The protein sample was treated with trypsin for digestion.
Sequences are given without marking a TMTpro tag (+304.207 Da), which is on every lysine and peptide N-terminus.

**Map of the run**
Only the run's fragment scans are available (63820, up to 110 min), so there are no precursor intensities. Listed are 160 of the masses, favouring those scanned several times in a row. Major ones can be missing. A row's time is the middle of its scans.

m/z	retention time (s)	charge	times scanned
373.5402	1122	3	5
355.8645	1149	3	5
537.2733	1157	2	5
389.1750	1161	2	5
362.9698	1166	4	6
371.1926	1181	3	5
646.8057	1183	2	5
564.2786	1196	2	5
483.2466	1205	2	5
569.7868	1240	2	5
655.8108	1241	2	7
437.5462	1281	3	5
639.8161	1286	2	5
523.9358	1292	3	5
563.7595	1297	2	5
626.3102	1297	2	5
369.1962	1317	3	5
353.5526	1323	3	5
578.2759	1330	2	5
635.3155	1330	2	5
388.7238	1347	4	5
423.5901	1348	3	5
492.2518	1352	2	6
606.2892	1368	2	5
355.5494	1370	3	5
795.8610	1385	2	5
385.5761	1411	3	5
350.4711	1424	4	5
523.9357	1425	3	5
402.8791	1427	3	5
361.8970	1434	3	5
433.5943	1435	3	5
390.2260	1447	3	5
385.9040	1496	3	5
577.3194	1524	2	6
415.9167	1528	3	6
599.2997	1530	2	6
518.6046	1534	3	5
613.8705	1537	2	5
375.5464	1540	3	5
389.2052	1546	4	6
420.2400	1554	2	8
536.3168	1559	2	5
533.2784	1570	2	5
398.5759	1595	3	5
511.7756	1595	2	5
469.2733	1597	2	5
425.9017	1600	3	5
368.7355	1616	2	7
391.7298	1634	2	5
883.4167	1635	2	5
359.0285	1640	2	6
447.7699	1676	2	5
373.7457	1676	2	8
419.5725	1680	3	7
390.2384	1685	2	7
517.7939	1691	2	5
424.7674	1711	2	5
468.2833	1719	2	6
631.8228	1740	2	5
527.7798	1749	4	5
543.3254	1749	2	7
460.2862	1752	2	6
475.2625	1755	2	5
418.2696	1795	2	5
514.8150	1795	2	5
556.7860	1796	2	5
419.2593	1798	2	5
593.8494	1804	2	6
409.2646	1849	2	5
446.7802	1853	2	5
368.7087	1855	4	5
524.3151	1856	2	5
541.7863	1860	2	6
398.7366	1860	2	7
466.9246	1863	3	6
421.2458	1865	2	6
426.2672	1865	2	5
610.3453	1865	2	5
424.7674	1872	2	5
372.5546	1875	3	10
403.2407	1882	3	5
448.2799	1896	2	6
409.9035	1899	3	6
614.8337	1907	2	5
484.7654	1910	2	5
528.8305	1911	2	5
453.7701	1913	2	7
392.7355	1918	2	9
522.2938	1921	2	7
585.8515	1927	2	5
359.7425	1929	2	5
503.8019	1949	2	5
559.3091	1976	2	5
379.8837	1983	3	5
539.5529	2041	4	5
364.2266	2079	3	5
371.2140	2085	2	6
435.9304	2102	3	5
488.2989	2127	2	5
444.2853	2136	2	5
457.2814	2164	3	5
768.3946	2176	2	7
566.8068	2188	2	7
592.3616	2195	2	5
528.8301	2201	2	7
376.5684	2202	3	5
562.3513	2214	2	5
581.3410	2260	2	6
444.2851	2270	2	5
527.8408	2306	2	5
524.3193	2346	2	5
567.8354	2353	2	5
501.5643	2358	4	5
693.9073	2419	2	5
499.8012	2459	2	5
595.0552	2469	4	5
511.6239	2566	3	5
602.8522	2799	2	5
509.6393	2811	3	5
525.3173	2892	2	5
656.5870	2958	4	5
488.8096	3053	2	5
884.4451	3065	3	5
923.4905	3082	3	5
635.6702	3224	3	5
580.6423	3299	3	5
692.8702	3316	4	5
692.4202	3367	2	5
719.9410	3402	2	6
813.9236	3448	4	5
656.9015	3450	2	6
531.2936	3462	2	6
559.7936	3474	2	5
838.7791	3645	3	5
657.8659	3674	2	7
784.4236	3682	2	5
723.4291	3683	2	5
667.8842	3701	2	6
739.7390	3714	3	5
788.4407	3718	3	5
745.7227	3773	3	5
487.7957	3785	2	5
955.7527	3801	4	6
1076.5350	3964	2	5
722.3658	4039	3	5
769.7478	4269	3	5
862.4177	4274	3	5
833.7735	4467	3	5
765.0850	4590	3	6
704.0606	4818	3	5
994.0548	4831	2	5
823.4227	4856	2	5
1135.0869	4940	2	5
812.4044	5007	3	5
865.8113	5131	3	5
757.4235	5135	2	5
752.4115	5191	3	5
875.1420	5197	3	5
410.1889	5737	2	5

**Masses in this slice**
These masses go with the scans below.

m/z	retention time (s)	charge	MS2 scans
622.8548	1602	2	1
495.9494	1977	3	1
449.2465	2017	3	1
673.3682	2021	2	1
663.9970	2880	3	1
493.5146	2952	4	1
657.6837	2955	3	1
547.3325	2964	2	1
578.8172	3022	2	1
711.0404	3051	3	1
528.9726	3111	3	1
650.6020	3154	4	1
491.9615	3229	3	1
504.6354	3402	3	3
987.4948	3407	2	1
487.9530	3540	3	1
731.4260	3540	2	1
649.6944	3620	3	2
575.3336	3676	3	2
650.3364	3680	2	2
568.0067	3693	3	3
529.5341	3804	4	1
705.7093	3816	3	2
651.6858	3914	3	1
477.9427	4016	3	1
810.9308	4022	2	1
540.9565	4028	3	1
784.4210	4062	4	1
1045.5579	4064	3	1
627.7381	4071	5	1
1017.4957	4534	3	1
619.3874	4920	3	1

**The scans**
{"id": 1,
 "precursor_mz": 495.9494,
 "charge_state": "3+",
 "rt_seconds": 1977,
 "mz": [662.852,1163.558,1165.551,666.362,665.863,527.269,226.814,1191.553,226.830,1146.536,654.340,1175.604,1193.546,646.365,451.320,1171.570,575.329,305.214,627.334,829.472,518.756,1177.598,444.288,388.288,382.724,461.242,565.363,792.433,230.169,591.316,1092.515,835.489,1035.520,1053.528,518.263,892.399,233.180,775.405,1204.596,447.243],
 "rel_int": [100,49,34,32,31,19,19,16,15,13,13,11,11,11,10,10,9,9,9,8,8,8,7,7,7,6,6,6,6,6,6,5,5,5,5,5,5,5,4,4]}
Annotated peaks: 451.320 = y1, 565.363 = y2, 792.433 = b4, 461.242 = b5(2+), 1035.520 = b6, 518.263 = b6(2+), 575.329 = b2-NH3, 646.365 = b3-NH3, 775.405 = b4-NH3, 305.214 = whole tag
Leading candidate: RMAEENK [90%]

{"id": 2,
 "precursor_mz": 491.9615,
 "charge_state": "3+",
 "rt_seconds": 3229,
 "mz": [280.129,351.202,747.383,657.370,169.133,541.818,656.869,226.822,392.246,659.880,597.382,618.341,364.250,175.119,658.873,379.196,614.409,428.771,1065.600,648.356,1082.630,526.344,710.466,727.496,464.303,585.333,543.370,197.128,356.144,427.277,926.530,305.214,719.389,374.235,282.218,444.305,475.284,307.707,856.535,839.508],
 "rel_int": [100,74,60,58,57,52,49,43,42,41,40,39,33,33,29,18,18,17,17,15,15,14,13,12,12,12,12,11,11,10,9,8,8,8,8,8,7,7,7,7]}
Annotated peaks: 175.119 = y1, 444.305 = y3, 543.370 = y4, 614.409 = y5, 307.707 = y5(2+), 727.496 = y6, 364.250 = y6(2+), 856.535 = y7, 428.771 = y7(2+), 1082.630 = y9, 541.818 = y9(2+), 392.246 = b1, 618.341 = b3, 747.383 = b4, 427.277 = y3-NH3, 526.344 = y4-NH3, 597.382 = y5-NH3, 710.466 = y6-NH3, 839.508 = y7-NH3, 1065.600 = y9-NH3, 719.389 = a4, 356.144 = internal PEE, 305.214 = whole tag
Leading candidate: SPEEIAVLRR [99%]

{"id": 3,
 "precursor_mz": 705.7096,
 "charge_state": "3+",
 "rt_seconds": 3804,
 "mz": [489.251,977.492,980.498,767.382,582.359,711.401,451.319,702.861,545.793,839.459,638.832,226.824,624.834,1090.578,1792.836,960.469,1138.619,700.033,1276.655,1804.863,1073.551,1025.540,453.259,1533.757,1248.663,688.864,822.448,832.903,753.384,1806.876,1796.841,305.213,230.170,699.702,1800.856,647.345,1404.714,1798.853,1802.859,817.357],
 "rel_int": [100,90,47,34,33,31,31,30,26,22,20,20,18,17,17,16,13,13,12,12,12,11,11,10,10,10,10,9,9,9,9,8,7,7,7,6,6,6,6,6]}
Annotated peaks: 451.319 = y1, 582.359 = y2, 711.401 = y3, 839.459 = y4, 1025.540 = y5, 1138.619 = y6, 977.492 = b6, 489.251 = b6(2+), 1090.578 = b7, 545.793 = b7(2+), 1276.655 = b8, 638.832 = b8(2+), 1404.714 = b9, 702.861 = b9(2+), 1533.757 = b10, 767.382 = b10(2+), 832.903 = b11(2+), 960.469 = b6-NH3, 1073.551 = b7-NH3, 1248.663 = a8, 699.702 = prec-H2O(3+), 700.033 = prec-NH3(3+), 305.213 = whole tag
Leading candidate: TREGNDLWQEMK [99%]

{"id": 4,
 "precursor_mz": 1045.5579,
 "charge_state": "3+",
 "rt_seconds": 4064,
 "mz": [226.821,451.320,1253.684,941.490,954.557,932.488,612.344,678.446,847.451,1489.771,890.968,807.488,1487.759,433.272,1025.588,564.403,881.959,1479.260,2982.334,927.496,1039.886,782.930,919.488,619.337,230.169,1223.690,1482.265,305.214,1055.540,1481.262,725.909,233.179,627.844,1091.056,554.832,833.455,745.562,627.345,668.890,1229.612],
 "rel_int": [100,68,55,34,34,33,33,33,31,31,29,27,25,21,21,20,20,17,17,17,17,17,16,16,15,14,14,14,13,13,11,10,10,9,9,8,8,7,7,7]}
Annotated peaks: 451.320 = y1, 564.403 = y2, 678.446 = y3, 807.488 = y4, 954.557 = y5, 1025.588 = y6, 1253.684 = y8, 627.345 = y8(2+), 433.272 = b1, 619.337 = b3, 554.832 = b5(2+), 1223.690 = b6, 612.344 = b6(2+), 668.890 = b7(2+), 725.909 = b8(2+), 782.930 = b9(2+), 847.451 = b10(2+), 890.968 = b11(2+), 941.490 = b12(2+), 1055.540 = b14(2+), 1091.056 = b15(2+), 881.959 = b11-H2O(2+), 932.488 = b12-H2O(2+), 1039.886 = prec-NH3(3+), 305.214 = whole tag, 627.844 = y8(2+) M+1
Leading candidate: QGEGKDLNNESTPMAFENIK [99%]

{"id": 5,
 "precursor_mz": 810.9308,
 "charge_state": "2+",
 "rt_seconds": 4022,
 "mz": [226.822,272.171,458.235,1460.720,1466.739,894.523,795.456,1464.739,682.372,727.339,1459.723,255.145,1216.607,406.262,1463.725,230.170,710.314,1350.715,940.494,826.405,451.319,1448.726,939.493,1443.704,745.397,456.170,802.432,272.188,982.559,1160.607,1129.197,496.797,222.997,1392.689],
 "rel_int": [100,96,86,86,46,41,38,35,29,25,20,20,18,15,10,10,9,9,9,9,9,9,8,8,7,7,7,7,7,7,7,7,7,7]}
Annotated peaks: 272.171 = y2, 458.235 = y4, 727.339 = y7, 826.405 = y8, 939.493 = y9, 406.262 = b1, 682.372 = b3, 795.456 = b4, 894.523 = b5, 255.145 = y2-NH3, 710.314 = y7-NH3, 456.170 = internal PGDGE, 940.494 = y9 M+1
Leading candidate: TFELVPGDGEPR [99%]

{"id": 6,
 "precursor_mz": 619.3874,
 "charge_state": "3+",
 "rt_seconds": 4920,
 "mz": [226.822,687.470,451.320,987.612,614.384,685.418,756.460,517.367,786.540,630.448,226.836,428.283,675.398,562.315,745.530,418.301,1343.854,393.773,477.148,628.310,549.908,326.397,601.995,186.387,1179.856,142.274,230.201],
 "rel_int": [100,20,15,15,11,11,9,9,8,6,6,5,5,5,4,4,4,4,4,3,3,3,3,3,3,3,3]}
Annotated peaks: 451.320 = y1, 614.384 = y2, 685.418 = y3, 756.460 = y4, 418.301 = b1, 517.367 = b2, 630.448 = b3, 687.470 = b4, 786.540 = b5, 987.612 = b8
Leading candidate: IVLGVSGGIAAYK [99%]

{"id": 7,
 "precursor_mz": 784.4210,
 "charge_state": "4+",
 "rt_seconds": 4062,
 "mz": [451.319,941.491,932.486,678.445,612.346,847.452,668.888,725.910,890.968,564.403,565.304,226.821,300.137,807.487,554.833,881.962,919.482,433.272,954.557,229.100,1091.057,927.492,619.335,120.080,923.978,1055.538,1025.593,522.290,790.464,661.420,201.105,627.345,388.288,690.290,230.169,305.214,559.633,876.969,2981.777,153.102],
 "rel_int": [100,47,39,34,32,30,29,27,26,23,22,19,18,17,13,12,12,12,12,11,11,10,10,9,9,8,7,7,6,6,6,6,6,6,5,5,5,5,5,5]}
Same neutral mass as scan 4, at another charge and at about the same time. Shared peaks include scan 4's b15(2+), y1, y2, y3, y4, y5, y6 and y8(2+).
Annotated peaks: 451.319 = y1, 564.403 = y2, 678.445 = y3, 807.487 = y4, 954.557 = y5, 1025.593 = y6, 627.345 = y8(2+), 433.272 = b1, 619.335 = b3, 554.833 = b5(2+), 612.346 = b6(2+), 668.888 = b7(2+), 725.910 = b8(2+), 847.452 = b10(2+), 890.968 = b11(2+), 941.491 = b12(2+), 1055.538 = b14(2+), 1091.057 = b15(2+), 661.420 = y3-NH3, 790.464 = y4-NH3, 881.962 = b11-H2O(2+), 932.486 = b12-H2O(2+), 201.105 = internal PM-CO, 229.100 = internal PM, 300.137 = internal PMA, 690.290 = internal PMAFEN, 120.080 = imm(F), 305.214 = whole tag
Leading candidate: QGEGKDLNNESTPMAFENIK [99%]

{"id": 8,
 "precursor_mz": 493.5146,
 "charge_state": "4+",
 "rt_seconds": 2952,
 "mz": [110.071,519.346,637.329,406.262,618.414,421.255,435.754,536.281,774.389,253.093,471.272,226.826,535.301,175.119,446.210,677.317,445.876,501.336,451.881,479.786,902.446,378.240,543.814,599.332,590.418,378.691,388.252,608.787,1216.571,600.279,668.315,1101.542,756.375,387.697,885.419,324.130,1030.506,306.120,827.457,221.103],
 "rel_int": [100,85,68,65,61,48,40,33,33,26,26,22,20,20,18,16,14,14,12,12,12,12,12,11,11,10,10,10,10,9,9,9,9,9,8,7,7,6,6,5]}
Annotated peaks: 175.119 = y1, 421.255 = y3, 536.281 = y4, 637.329 = y5, 774.389 = y6, 387.697 = y6(2+), 902.446 = y7, 1030.506 = y8, 1101.542 = y9, 1216.571 = y10, 608.787 = y10(2+), 677.317 = y11(2+), 451.881 = y11(3+), 406.262 = b1, 519.346 = b2, 618.414 = b3, 378.240 = b4(2+), 435.754 = b5(2+), 471.272 = b6(2+), 535.301 = b7(2+), 599.332 = b8(2+), 756.375 = y6-H2O, 378.691 = y6-H2O(2+), 885.419 = y7-NH3, 600.279 = y10-NH3(2+), 668.315 = y11-H2O(2+), 501.336 = b2-H2O, 590.418 = a3, 253.093 = internal HD, 324.130 = internal HDA, 110.071 = imm(H)
Leading candidate: TLVHDAQQHTDFVR [99%]

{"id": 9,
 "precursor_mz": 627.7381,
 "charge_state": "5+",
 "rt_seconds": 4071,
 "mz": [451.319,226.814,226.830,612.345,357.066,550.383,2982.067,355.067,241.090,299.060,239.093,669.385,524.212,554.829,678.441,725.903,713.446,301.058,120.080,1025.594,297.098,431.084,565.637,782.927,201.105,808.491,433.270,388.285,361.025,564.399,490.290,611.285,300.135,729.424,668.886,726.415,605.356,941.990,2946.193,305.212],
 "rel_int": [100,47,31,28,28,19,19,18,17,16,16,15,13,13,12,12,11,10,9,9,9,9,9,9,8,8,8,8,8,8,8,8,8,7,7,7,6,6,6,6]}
Same neutral mass as scan 7, in a different charge state and at about the same time. The peaks in common include scan 7's b5(2+), b6(2+), b7(2+), b8(2+), y1, y2, y3 and y6.
Annotated peaks: 451.319 = y1, 564.399 = y2, 678.441 = y3, 1025.594 = y6, 433.270 = b1, 490.290 = b2, 554.829 = b5(2+), 612.345 = b6(2+), 668.886 = b7(2+), 725.903 = b8(2+), 782.927 = b9(2+), 300.135 = internal PMA, 605.356 = internal GKD, 120.080 = imm(F), 305.212 = whole tag
Leading candidate: QGEGKDLNNESTPMAFENIK [99%]

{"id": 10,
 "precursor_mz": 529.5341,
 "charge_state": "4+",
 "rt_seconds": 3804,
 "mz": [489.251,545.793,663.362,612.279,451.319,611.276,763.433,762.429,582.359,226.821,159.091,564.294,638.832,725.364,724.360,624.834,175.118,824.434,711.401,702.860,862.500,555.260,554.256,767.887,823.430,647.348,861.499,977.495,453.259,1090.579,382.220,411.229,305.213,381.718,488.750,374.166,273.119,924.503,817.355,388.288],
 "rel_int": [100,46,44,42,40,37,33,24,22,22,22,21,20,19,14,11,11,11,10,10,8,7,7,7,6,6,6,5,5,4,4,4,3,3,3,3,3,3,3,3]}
Same neutral mass as scan 3, at another charge and at about the same time. Shared peaks include scan 3's b6(2+), b7, b7(2+), b8(2+), b9(2+), y1, y2 and y3.
Annotated peaks: 451.319 = y1, 582.359 = y2, 711.401 = y3, 977.495 = b6, 489.251 = b6(2+), 1090.579 = b7, 545.793 = b7(2+), 638.832 = b8(2+), 702.860 = b9(2+), 411.229 = y4-H2O(2+), 159.091 = imm(W), 305.213 = whole tag
Leading candidate: TREGNDLWQEMK [99%]
Probable second peptide in the scan: DGSVVVLGYTDR, charge 3, m/z 528.96; its peaks: 175.118 = y1, 554.256 = y4, 564.294 = b3, 611.276 = y5, 663.362 = b4, 724.360 = y6, 762.429 = b5, 823.430 = y7, 861.499 = b6

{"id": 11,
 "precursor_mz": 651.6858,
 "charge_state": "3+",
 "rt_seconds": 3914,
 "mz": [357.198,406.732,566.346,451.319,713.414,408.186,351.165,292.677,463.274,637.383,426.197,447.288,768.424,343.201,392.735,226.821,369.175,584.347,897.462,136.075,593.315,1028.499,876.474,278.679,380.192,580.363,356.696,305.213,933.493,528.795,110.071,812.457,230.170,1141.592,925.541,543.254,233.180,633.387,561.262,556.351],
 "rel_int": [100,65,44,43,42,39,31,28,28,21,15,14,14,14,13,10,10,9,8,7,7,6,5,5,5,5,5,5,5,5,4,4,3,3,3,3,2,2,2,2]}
Annotated peaks: 451.319 = y1, 580.363 = y2, 637.383 = y3, 768.424 = y4, 897.462 = y5, 1028.499 = y6, 1141.592 = y7, 447.288 = b2, 584.347 = b3, 292.677 = b3(2+), 357.198 = b4(2+), 812.457 = b5, 406.732 = b5(2+), 925.541 = b6, 463.274 = b6(2+), 528.795 = b7(2+), 593.315 = b8(2+), 556.351 = a3, 110.071 = imm(H), 305.213 = whole tag
Leading candidate: AAHEVLMEMGEK [99%]

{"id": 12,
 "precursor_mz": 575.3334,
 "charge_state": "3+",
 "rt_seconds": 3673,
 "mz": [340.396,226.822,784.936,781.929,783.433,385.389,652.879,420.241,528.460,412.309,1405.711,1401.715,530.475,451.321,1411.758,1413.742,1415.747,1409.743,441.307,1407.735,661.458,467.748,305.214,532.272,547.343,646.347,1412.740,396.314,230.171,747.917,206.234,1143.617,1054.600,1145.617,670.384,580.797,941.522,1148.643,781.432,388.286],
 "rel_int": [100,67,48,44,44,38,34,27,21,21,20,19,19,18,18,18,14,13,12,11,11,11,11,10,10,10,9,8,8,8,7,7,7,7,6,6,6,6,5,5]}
Annotated peaks: 451.321 = y1, 661.458 = y3, 941.522 = y5, 1054.600 = y6, 652.879 = y8(2+), 420.241 = b1, 670.384 = b3, 532.272 = b6(2+), 580.797 = b7(2+), 305.214 = whole tag
Leading candidate: DIHLEEPIK with a sodium ion in place of a proton (+21.982 Da) (unlocalised) [90%]

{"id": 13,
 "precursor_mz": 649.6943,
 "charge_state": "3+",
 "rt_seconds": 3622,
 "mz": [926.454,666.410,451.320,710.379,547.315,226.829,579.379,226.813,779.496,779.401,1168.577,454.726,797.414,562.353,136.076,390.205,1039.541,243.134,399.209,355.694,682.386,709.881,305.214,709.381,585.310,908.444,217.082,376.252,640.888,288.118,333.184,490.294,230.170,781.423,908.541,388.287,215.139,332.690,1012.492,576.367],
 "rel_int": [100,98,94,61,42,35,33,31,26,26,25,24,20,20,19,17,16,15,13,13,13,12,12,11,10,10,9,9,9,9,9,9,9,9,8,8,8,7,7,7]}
Annotated peaks: 451.320 = y1, 579.379 = y2, 666.410 = y3, 779.496 = y4, 908.541 = y5, 376.252 = b1, 490.294 = b2, 547.315 = b3, 710.379 = b4, 797.414 = b5, 926.454 = b6, 1039.541 = b7, 1168.577 = b8, 562.353 = y2-NH3, 779.401 = b5-H2O, 908.444 = b6-H2O, 682.386 = a4, 215.139 = internal EL-CO, 217.082 = internal SE, 243.134 = internal EL, 136.076 = imm(Y), 305.214 = whole tag
Leading candidate: ANGYSELEISQK [99%]

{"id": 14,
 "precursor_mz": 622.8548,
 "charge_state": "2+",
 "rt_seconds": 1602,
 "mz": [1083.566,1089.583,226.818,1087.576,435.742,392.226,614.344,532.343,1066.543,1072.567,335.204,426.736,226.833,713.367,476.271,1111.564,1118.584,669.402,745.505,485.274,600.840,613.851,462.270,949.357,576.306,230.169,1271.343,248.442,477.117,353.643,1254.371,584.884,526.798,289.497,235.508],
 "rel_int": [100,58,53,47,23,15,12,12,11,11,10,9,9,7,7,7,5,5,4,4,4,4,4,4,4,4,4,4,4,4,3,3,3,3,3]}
Annotated peaks: 462.270 = y4, 576.306 = y5, 713.367 = y6, 532.343 = b3, 669.402 = b4, 335.204 = b4(2+), 392.226 = b5(2+), 435.742 = b6(2+), 485.274 = b7(2+), 426.736 = b6-H2O(2+), 476.271 = b7-H2O(2+), 526.798 = b8-H2O(2+), 613.851 = prec-H2O(2+), 614.344 = prec-NH3(2+)
Leading candidate: GGIHNSVTR [98%]

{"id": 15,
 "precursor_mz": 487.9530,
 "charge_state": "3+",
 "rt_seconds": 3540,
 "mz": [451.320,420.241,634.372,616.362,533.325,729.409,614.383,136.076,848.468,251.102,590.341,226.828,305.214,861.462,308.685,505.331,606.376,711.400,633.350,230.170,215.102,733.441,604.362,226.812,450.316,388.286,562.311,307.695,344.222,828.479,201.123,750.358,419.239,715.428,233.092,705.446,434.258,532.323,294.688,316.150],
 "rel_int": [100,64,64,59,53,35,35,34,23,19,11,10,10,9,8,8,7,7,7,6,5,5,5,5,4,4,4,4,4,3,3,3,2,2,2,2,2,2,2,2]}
Annotated peaks: 451.320 = y1, 614.383 = y2, 307.695 = y2(2+), 729.409 = y3, 828.479 = y4, 420.241 = b1, 533.325 = b2, 634.372 = b3, 733.441 = b4, 848.468 = b5, 711.400 = y3-H2O, 616.362 = b3-H2O, 715.428 = b4-H2O, 505.331 = a2, 606.376 = a3, 705.446 = a4, 201.123 = internal TV, 215.102 = internal VD, 316.150 = internal TVD, 136.076 = imm(Y), 305.214 = whole tag
Leading candidate: DITVDYK [99%]

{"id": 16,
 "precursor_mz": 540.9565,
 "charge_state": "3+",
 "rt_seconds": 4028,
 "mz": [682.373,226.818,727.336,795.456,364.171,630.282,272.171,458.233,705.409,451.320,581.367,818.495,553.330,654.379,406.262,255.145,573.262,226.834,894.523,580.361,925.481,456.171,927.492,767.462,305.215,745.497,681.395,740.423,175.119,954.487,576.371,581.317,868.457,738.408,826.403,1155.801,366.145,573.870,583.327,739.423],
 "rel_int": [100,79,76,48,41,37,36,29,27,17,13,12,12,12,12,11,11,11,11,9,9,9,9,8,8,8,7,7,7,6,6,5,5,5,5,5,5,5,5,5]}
Same neutral mass as scan 5, in a different charge state and at about the same time. Recurring here: that scan's b1, b3, b4, b5, y2, y4, y7 and y8.
Annotated peaks: 175.119 = y1, 272.171 = y2, 458.233 = y4, 573.262 = y5, 630.282 = y6, 727.336 = y7, 364.171 = y7(2+), 826.403 = y8, 406.262 = b1, 553.330 = b2, 682.373 = b3, 795.456 = b4, 894.523 = b5, 255.145 = y2-NH3, 654.379 = a3, 767.462 = a4, 456.171 = internal PGDGE, 305.215 = whole tag
Leading candidate: TFELVPGDGEPR [99%]

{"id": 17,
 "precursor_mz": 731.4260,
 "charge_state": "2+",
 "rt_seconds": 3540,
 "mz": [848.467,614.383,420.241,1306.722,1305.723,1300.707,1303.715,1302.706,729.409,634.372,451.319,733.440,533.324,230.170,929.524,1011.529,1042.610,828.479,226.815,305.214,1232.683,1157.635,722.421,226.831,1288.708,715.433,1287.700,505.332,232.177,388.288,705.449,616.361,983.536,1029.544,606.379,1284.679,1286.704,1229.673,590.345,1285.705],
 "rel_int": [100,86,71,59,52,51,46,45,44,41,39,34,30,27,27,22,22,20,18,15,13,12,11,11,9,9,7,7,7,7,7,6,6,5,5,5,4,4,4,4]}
Same neutral mass as scan 15, in a different charge state and at about the same time. Recurring here: scan 15's b2, b3, b4, b5, y1, y2, y3 and y4.
Annotated peaks: 451.319 = y1, 614.383 = y2, 729.409 = y3, 828.479 = y4, 929.524 = y5, 1042.610 = y6, 420.241 = b1, 533.324 = b2, 634.372 = b3, 733.440 = b4, 848.467 = b5, 1011.529 = b6, 616.361 = b3-H2O, 715.433 = b4-H2O, 505.332 = a2, 606.379 = a3, 705.449 = a4, 983.536 = a6, 722.421 = prec-H2O(2+), 305.214 = whole tag
Leading candidate: DITVDYK [99%]

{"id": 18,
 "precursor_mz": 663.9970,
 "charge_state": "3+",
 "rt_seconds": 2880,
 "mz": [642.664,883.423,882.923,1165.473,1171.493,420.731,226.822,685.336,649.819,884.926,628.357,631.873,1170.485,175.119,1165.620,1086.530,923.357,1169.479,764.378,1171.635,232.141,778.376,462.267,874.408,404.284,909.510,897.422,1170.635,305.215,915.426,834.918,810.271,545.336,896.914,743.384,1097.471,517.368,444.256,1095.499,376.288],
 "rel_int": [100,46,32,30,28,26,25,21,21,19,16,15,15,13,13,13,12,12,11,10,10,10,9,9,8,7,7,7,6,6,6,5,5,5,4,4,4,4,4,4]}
Annotated peaks: 175.119 = y1, 420.731 = b4(2+), 649.819 = b8(2+), 685.336 = b9(2+), 778.376 = b10(2+), 834.918 = b11(2+), 628.357 = y5-CH4SO, 743.384 = y6-CH4SO, 1086.530 = y9-CH4SO, 545.336 = b2-NH3, 642.664 = prec-CH4SO(3+), 305.215 = whole tag
Leading candidate: TRYDQQSDAWIM[+15.9949]R [99%]

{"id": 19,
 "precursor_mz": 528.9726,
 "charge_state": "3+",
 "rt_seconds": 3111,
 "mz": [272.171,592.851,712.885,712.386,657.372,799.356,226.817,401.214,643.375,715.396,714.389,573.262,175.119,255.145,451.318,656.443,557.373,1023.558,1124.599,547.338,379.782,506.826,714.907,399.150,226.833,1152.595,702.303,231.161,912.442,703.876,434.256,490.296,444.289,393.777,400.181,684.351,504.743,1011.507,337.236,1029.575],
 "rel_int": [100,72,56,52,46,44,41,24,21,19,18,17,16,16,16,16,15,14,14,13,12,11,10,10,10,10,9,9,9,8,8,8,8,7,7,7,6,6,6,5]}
Annotated peaks: 175.119 = y1, 272.171 = y2, 401.214 = y3, 573.262 = y5, 702.303 = y6, 799.356 = y7, 400.181 = y7(2+), 912.442 = y8, 1011.507 = y9, 1124.599 = y10, 231.161 = b1(2+), 337.236 = b3(2+), 393.777 = b4(2+), 506.826 = b6(2+), 592.851 = b8(2+), 657.372 = b9(2+), 255.145 = y2-NH3, 557.373 = b2-NH3, 656.443 = b3-NH3, 399.150 = internal PEGD
Leading candidate: RIVLPEGDEPR [99%]

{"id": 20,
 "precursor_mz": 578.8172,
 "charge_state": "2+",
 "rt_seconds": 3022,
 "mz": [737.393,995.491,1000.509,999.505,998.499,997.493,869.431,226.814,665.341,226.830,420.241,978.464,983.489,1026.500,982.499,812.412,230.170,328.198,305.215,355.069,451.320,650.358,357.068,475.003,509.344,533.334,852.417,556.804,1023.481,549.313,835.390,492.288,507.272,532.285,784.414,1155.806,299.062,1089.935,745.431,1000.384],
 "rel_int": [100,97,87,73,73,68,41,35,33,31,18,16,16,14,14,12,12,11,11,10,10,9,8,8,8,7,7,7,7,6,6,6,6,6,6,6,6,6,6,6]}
Annotated peaks: 492.288 = y4, 549.313 = y5, 650.358 = y6, 737.393 = y7, 420.241 = b1, 507.272 = b2, 665.341 = b4, 812.412 = b5, 869.431 = b6, 328.198 = y3-NH3, 532.285 = y5-NH3, 784.414 = a5, 305.215 = whole tag
Leading candidate: DSTGFGIR [99%]

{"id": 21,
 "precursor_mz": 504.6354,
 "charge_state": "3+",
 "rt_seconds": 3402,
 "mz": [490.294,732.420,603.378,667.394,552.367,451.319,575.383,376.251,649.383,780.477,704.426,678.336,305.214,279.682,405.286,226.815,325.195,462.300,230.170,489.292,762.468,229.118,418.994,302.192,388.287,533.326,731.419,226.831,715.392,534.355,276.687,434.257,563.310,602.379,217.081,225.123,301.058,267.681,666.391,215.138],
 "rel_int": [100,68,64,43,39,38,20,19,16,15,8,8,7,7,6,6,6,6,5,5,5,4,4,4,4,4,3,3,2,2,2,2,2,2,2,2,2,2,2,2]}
Annotated peaks: 451.319 = y1, 552.367 = y2, 276.687 = y2(2+), 667.394 = y3, 780.477 = y4, 376.251 = b1, 490.294 = b2, 603.378 = b3, 732.420 = b4, 534.355 = y2-H2O, 267.681 = y2-H2O(2+), 649.383 = y3-H2O, 325.195 = y3-H2O(2+), 762.468 = y4-H2O, 715.392 = b4-NH3, 462.300 = a2, 575.383 = a3, 704.426 = a4, 217.081 = internal DT, 229.118 = internal ID, 305.214 = whole tag
Leading candidate: ANIEIDTK [99%]

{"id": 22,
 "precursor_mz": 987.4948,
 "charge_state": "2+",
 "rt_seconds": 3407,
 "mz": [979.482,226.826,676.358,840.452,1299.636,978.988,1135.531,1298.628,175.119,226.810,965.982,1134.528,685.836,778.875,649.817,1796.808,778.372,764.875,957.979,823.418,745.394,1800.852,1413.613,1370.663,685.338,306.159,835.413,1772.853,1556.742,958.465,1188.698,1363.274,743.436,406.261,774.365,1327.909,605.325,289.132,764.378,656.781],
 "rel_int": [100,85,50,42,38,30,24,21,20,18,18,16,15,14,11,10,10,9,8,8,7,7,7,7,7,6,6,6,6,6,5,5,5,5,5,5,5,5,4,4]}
Against scan 18, this peptide measures about 15.99 Da lighter. Recurring here: that scan's b8(2+), b9(2+), b10(2+) and y1.
Annotated peaks: 175.119 = y1, 306.159 = y2, 605.325 = y4, 676.358 = y5, 1134.528 = y9, 406.261 = b1, 840.452 = b4, 1298.628 = b8, 649.817 = b8(2+), 685.338 = b9(2+), 778.372 = b10(2+), 289.132 = y2-NH3, 774.365 = y6-NH3, 823.418 = b4-NH3, 978.988 = prec-NH3(2+), 778.875 = b10(2+) M+1
Leading candidate: TRYDQQSDAWIMR [99%]

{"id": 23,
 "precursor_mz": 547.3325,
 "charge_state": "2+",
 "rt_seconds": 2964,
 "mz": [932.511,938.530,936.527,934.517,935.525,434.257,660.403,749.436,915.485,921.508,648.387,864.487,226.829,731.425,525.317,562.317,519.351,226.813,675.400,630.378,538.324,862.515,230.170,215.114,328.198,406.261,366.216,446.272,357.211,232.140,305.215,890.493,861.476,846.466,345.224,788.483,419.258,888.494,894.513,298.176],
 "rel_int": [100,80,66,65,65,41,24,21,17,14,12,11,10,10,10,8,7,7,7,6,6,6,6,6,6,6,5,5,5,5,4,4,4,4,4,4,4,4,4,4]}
Annotated peaks: 232.140 = y2, 345.224 = y3, 446.272 = y4, 660.403 = y6, 434.257 = b1, 648.387 = b3, 749.436 = b4, 862.515 = b5, 215.114 = y2-NH3, 328.198 = y3-NH3, 630.378 = b3-H2O, 731.425 = b4-H2O, 406.261 = a1, 519.351 = a2, 538.324 = prec-H2O(2+), 305.215 = whole tag
Leading candidate: EITTLGR [90%]

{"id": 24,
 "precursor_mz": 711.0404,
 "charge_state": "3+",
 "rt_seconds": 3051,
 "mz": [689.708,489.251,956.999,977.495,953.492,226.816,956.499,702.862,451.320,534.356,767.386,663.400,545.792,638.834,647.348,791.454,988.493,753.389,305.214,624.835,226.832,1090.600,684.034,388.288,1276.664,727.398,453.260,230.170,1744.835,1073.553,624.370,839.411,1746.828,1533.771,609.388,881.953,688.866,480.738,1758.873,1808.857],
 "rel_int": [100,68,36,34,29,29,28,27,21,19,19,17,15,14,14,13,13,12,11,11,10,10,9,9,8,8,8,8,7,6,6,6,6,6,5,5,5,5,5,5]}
Against scan 10, the neutral mass is about 15.99 Da heavier. Recurring here: scan 10's b6, b6(2+), b7(2+), b8(2+), b9(2+) and y1. Moved by the same mass: scan 10's y3 to 727.398.
Annotated peaks: 451.320 = y1, 727.398 = y3, 977.495 = b6, 489.251 = b6(2+), 545.792 = b7(2+), 1276.664 = b8, 638.834 = b8(2+), 702.862 = b9(2+), 1533.771 = b10, 767.386 = b10(2+), 534.356 = y2-CH4SO, 663.400 = y3-CH4SO, 791.454 = y4-CH4SO, 480.738 = b6-NH3(2+), 1073.553 = b7-NH3, 689.708 = prec-CH4SO(3+), 305.214 = whole tag
Leading candidate: TREGNDLWQEM[+15.9949]K [99%]

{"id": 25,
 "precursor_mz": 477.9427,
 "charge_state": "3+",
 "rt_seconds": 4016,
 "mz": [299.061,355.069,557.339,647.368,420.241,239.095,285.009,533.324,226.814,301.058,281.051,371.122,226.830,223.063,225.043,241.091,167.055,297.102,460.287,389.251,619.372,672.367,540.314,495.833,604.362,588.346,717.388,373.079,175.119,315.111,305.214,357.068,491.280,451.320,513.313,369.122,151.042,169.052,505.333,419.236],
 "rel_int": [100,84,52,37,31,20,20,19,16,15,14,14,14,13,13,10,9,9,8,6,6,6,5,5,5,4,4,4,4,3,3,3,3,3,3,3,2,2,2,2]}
Annotated peaks: 175.119 = y1, 389.251 = y3, 460.287 = y4, 557.339 = y5, 672.367 = y6, 420.241 = b1, 533.324 = b2, 647.368 = b3, 540.314 = y5-NH3, 505.333 = a2, 619.372 = a3, 305.214 = whole tag
Leading candidate: DLNIDPATLR [99%]

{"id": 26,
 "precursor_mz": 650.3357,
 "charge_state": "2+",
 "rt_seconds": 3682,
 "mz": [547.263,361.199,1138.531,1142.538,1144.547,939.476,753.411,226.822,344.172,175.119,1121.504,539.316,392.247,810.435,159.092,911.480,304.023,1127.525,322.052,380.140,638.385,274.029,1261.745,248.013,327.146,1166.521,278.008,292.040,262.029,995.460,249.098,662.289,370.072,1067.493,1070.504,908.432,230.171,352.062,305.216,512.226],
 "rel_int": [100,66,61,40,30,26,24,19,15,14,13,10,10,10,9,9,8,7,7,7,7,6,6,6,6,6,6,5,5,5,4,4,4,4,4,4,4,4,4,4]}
Annotated peaks: 175.119 = y1, 361.199 = y2, 547.263 = y4, 662.289 = y5, 908.432 = y7, 392.247 = b1, 539.316 = b2, 638.385 = b3, 753.411 = b4, 810.435 = b5, 939.476 = b6, 344.172 = y2-NH3, 911.480 = a6, 159.092 = imm(W), 305.216 = whole tag
Leading candidate: SFVDGEWR [99%]

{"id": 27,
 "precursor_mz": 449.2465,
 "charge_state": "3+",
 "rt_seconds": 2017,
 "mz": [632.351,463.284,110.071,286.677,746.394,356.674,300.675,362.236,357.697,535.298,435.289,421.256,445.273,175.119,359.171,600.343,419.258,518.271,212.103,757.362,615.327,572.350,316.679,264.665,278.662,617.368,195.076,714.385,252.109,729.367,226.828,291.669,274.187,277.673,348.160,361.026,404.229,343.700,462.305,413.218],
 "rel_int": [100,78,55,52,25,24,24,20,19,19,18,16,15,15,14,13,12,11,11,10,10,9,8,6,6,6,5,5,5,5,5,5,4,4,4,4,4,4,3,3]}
Annotated peaks: 175.119 = y1, 274.187 = y2, 421.256 = y3, 535.298 = y4, 632.351 = y5, 316.679 = y5(2+), 746.394 = y6, 362.236 = b1, 463.284 = b2, 600.343 = b3, 300.675 = b3(2+), 714.385 = b4, 357.697 = b4(2+), 404.229 = y3-NH3, 518.271 = y4-NH3, 615.327 = y5-NH3, 729.367 = y6-NH3, 445.273 = b2-H2O, 291.669 = b3-H2O(2+), 435.289 = a2, 572.350 = a3, 212.103 = internal NP, 252.109 = internal HN, 359.171 = internal PNF, 110.071 = imm(H)
Leading candidate: GTHNPNFVR [99%]

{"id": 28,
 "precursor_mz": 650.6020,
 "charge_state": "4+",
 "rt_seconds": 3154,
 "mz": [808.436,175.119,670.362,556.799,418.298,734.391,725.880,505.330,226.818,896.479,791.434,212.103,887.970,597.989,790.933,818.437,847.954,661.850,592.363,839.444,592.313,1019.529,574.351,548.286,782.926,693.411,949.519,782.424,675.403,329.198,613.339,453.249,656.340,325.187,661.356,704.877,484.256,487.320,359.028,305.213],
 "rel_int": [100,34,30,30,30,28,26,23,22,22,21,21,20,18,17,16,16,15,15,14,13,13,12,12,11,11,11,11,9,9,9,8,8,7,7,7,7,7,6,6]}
Annotated peaks: 175.119 = y1, 556.799 = y9(2+), 613.339 = y10(2+), 670.362 = y11(2+), 734.391 = y12(2+), 790.933 = y13(2+), 847.954 = y14(2+), 896.479 = y15(2+), 597.989 = y15(3+), 418.298 = b1, 505.330 = b2, 592.363 = b3, 693.411 = b4, 808.436 = b5, 1019.529 = b7, 548.286 = y9-NH3(2+), 661.356 = y11-H2O(2+), 661.850 = y11-NH3(2+), 725.880 = y12-NH3(2+), 782.424 = y13-NH3(2+), 839.444 = y14-NH3(2+), 887.970 = y15-NH3(2+), 487.320 = b2-H2O, 574.351 = b3-H2O, 675.403 = b4-H2O, 212.103 = internal PN, 325.187 = internal PNL, 305.213 = whole tag, 782.926 = y13-NH3(2+) M+1, 791.434 = y13(2+) M+1
Leading candidate: LSSTDPNLQNIPVRNEEGRR [99%]

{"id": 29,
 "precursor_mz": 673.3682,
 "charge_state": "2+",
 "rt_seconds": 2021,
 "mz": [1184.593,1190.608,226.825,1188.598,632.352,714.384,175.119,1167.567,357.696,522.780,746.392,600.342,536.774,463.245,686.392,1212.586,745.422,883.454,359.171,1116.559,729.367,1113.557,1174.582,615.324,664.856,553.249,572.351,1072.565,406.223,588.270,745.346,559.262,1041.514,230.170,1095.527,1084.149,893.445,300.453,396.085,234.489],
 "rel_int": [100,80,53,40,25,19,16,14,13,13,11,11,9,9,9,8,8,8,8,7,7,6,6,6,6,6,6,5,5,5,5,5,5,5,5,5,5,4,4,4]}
Same neutral mass as scan 27, at another charge and at about the same time. The peaks in common include that scan's b3, b4, b4(2+), y1, y5 and y6.
Annotated peaks: 175.119 = y1, 632.352 = y5, 746.392 = y6, 883.454 = y7, 600.342 = b3, 714.384 = b4, 357.696 = b4(2+), 406.223 = b5(2+), 463.245 = b6(2+), 536.774 = b7(2+), 615.324 = y5-NH3, 729.367 = y6-NH3, 572.351 = a3, 686.392 = a4, 664.856 = prec-NH3(2+), 359.171 = internal PNF
Leading candidate: GTHNPNFVR [99%]

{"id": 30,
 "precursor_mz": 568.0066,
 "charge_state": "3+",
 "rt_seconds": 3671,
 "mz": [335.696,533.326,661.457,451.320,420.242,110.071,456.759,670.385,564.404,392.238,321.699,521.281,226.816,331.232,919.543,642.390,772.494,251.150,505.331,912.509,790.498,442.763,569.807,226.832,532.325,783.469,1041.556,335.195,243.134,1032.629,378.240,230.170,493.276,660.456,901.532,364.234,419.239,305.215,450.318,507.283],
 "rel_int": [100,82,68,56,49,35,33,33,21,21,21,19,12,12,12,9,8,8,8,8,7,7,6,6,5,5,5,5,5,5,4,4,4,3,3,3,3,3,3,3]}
Against scan 12, the neutral mass is about 21.98 Da lighter. Recurring here: that scan's b1, b3, y1 and y3. Moved by the same mass, divided by the ion's charge: scan 12's b6(2+) to 521.281, b7(2+) to 569.807, y5 to 919.543, y6 to 1032.629.
Annotated peaks: 451.320 = y1, 564.404 = y2, 661.457 = y3, 331.232 = y3(2+), 790.498 = y4, 919.543 = y5, 1032.629 = y6, 420.242 = b1, 533.326 = b2, 670.385 = b3, 335.696 = b3(2+), 783.469 = b4, 392.238 = b4(2+), 912.509 = b5, 456.759 = b5(2+), 1041.556 = b6, 521.281 = b6(2+), 569.807 = b7(2+), 772.494 = y4-H2O, 901.532 = y5-H2O, 505.331 = a2, 642.390 = a3, 243.134 = internal LE, 251.150 = internal IH, 364.234 = internal IHL, 493.276 = internal IHLE, 110.071 = imm(H), 305.215 = whole tag
Leading candidate: DIHLEEPIK [99%]

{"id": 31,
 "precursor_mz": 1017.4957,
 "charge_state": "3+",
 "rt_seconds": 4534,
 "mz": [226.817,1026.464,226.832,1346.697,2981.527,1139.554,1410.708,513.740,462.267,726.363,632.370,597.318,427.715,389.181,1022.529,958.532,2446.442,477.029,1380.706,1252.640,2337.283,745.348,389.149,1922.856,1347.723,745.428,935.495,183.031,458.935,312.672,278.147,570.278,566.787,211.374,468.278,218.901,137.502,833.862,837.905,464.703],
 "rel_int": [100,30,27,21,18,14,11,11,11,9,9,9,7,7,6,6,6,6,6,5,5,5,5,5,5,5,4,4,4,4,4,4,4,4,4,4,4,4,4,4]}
Annotated peaks: 462.267 = y4, 632.370 = y6, 935.495 = y9, 1022.529 = y10, 1410.708 = y13, 468.278 = b1, 597.318 = b2, 726.363 = b3, 1026.464 = b6, 1139.554 = b7, 1252.640 = b8, 1380.706 = b9, 958.532 = y10-CH4SO, 566.787 = y11-H2O(2+), 1346.697 = y13-CH4SO, 389.149 = internal QME, 389.181 = internal PYQ
Leading candidate: YEEQGDLIQMEPYQSM[+15.9949]GVGISVTR [99%]

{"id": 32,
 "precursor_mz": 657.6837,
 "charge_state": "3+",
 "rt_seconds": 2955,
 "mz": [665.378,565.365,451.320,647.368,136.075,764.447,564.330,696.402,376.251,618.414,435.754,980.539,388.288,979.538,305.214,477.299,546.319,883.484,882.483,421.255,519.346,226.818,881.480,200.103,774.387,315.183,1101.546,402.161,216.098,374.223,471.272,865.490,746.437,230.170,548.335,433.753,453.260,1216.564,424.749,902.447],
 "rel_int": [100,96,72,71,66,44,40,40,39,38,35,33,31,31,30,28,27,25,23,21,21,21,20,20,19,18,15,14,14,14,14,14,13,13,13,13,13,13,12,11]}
Same neutral mass as scan 8, at another charge and at about the same time. Recurring here: scan 8's b3, b5(2+), b6(2+), y3, y6, y7, y9 and y10.
Annotated peaks: 421.255 = y3, 774.387 = y6, 902.447 = y7, 1101.546 = y9, 1216.564 = y10, 519.346 = b2, 618.414 = b3, 435.754 = b5(2+), 471.272 = b6(2+), 305.214 = whole tag
Leading candidate: TLVHDAQQHTDFVR [99%]

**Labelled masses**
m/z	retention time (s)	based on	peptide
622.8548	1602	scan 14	GGIHNSVTR
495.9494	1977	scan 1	RMAEENK
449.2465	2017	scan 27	GTHNPNFVR
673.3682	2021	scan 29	GTHNPNFVR
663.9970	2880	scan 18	TRYDQQSDAWIM[+15.9949]R
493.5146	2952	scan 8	TLVHDAQQHTDFVR
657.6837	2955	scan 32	TLVHDAQQHTDFVR
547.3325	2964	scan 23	EITTLGR
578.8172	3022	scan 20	DSTGFGIR
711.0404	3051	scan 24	TREGNDLWQEM[+15.9949]K
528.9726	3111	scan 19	RIVLPEGDEPR
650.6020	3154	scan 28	LSSTDPNLQNIPVRNEEGRR
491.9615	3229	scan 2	SPEEIAVLRR
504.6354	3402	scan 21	ANIEIDTK
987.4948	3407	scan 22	TRYDQQSDAWIMR
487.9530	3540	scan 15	DITVDYK
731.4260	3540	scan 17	DITVDYK
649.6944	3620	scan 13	ANGYSELEISQK
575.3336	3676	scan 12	DIHLEEPIK + a sodium ion in place of a proton (+21.982 Da) (site open)
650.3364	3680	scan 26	SFVDGEWR
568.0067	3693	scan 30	DIHLEEPIK
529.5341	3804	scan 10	TREGNDLWQEMK
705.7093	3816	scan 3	TREGNDLWQEMK
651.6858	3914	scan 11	AAHEVLMEMGEK
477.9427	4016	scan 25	DLNIDPATLR
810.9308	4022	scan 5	TFELVPGDGEPR
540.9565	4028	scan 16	TFELVPGDGEPR
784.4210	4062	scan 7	QGEGKDLNNESTPMAFENIK
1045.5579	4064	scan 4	QGEGKDLNNESTPMAFENIK
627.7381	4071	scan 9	QGEGKDLNNESTPMAFENIK
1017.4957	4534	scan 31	YEEQGDLIQMEPYQSM[+15.9949]GVGISVTR
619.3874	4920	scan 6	IVLGVSGGIAAYK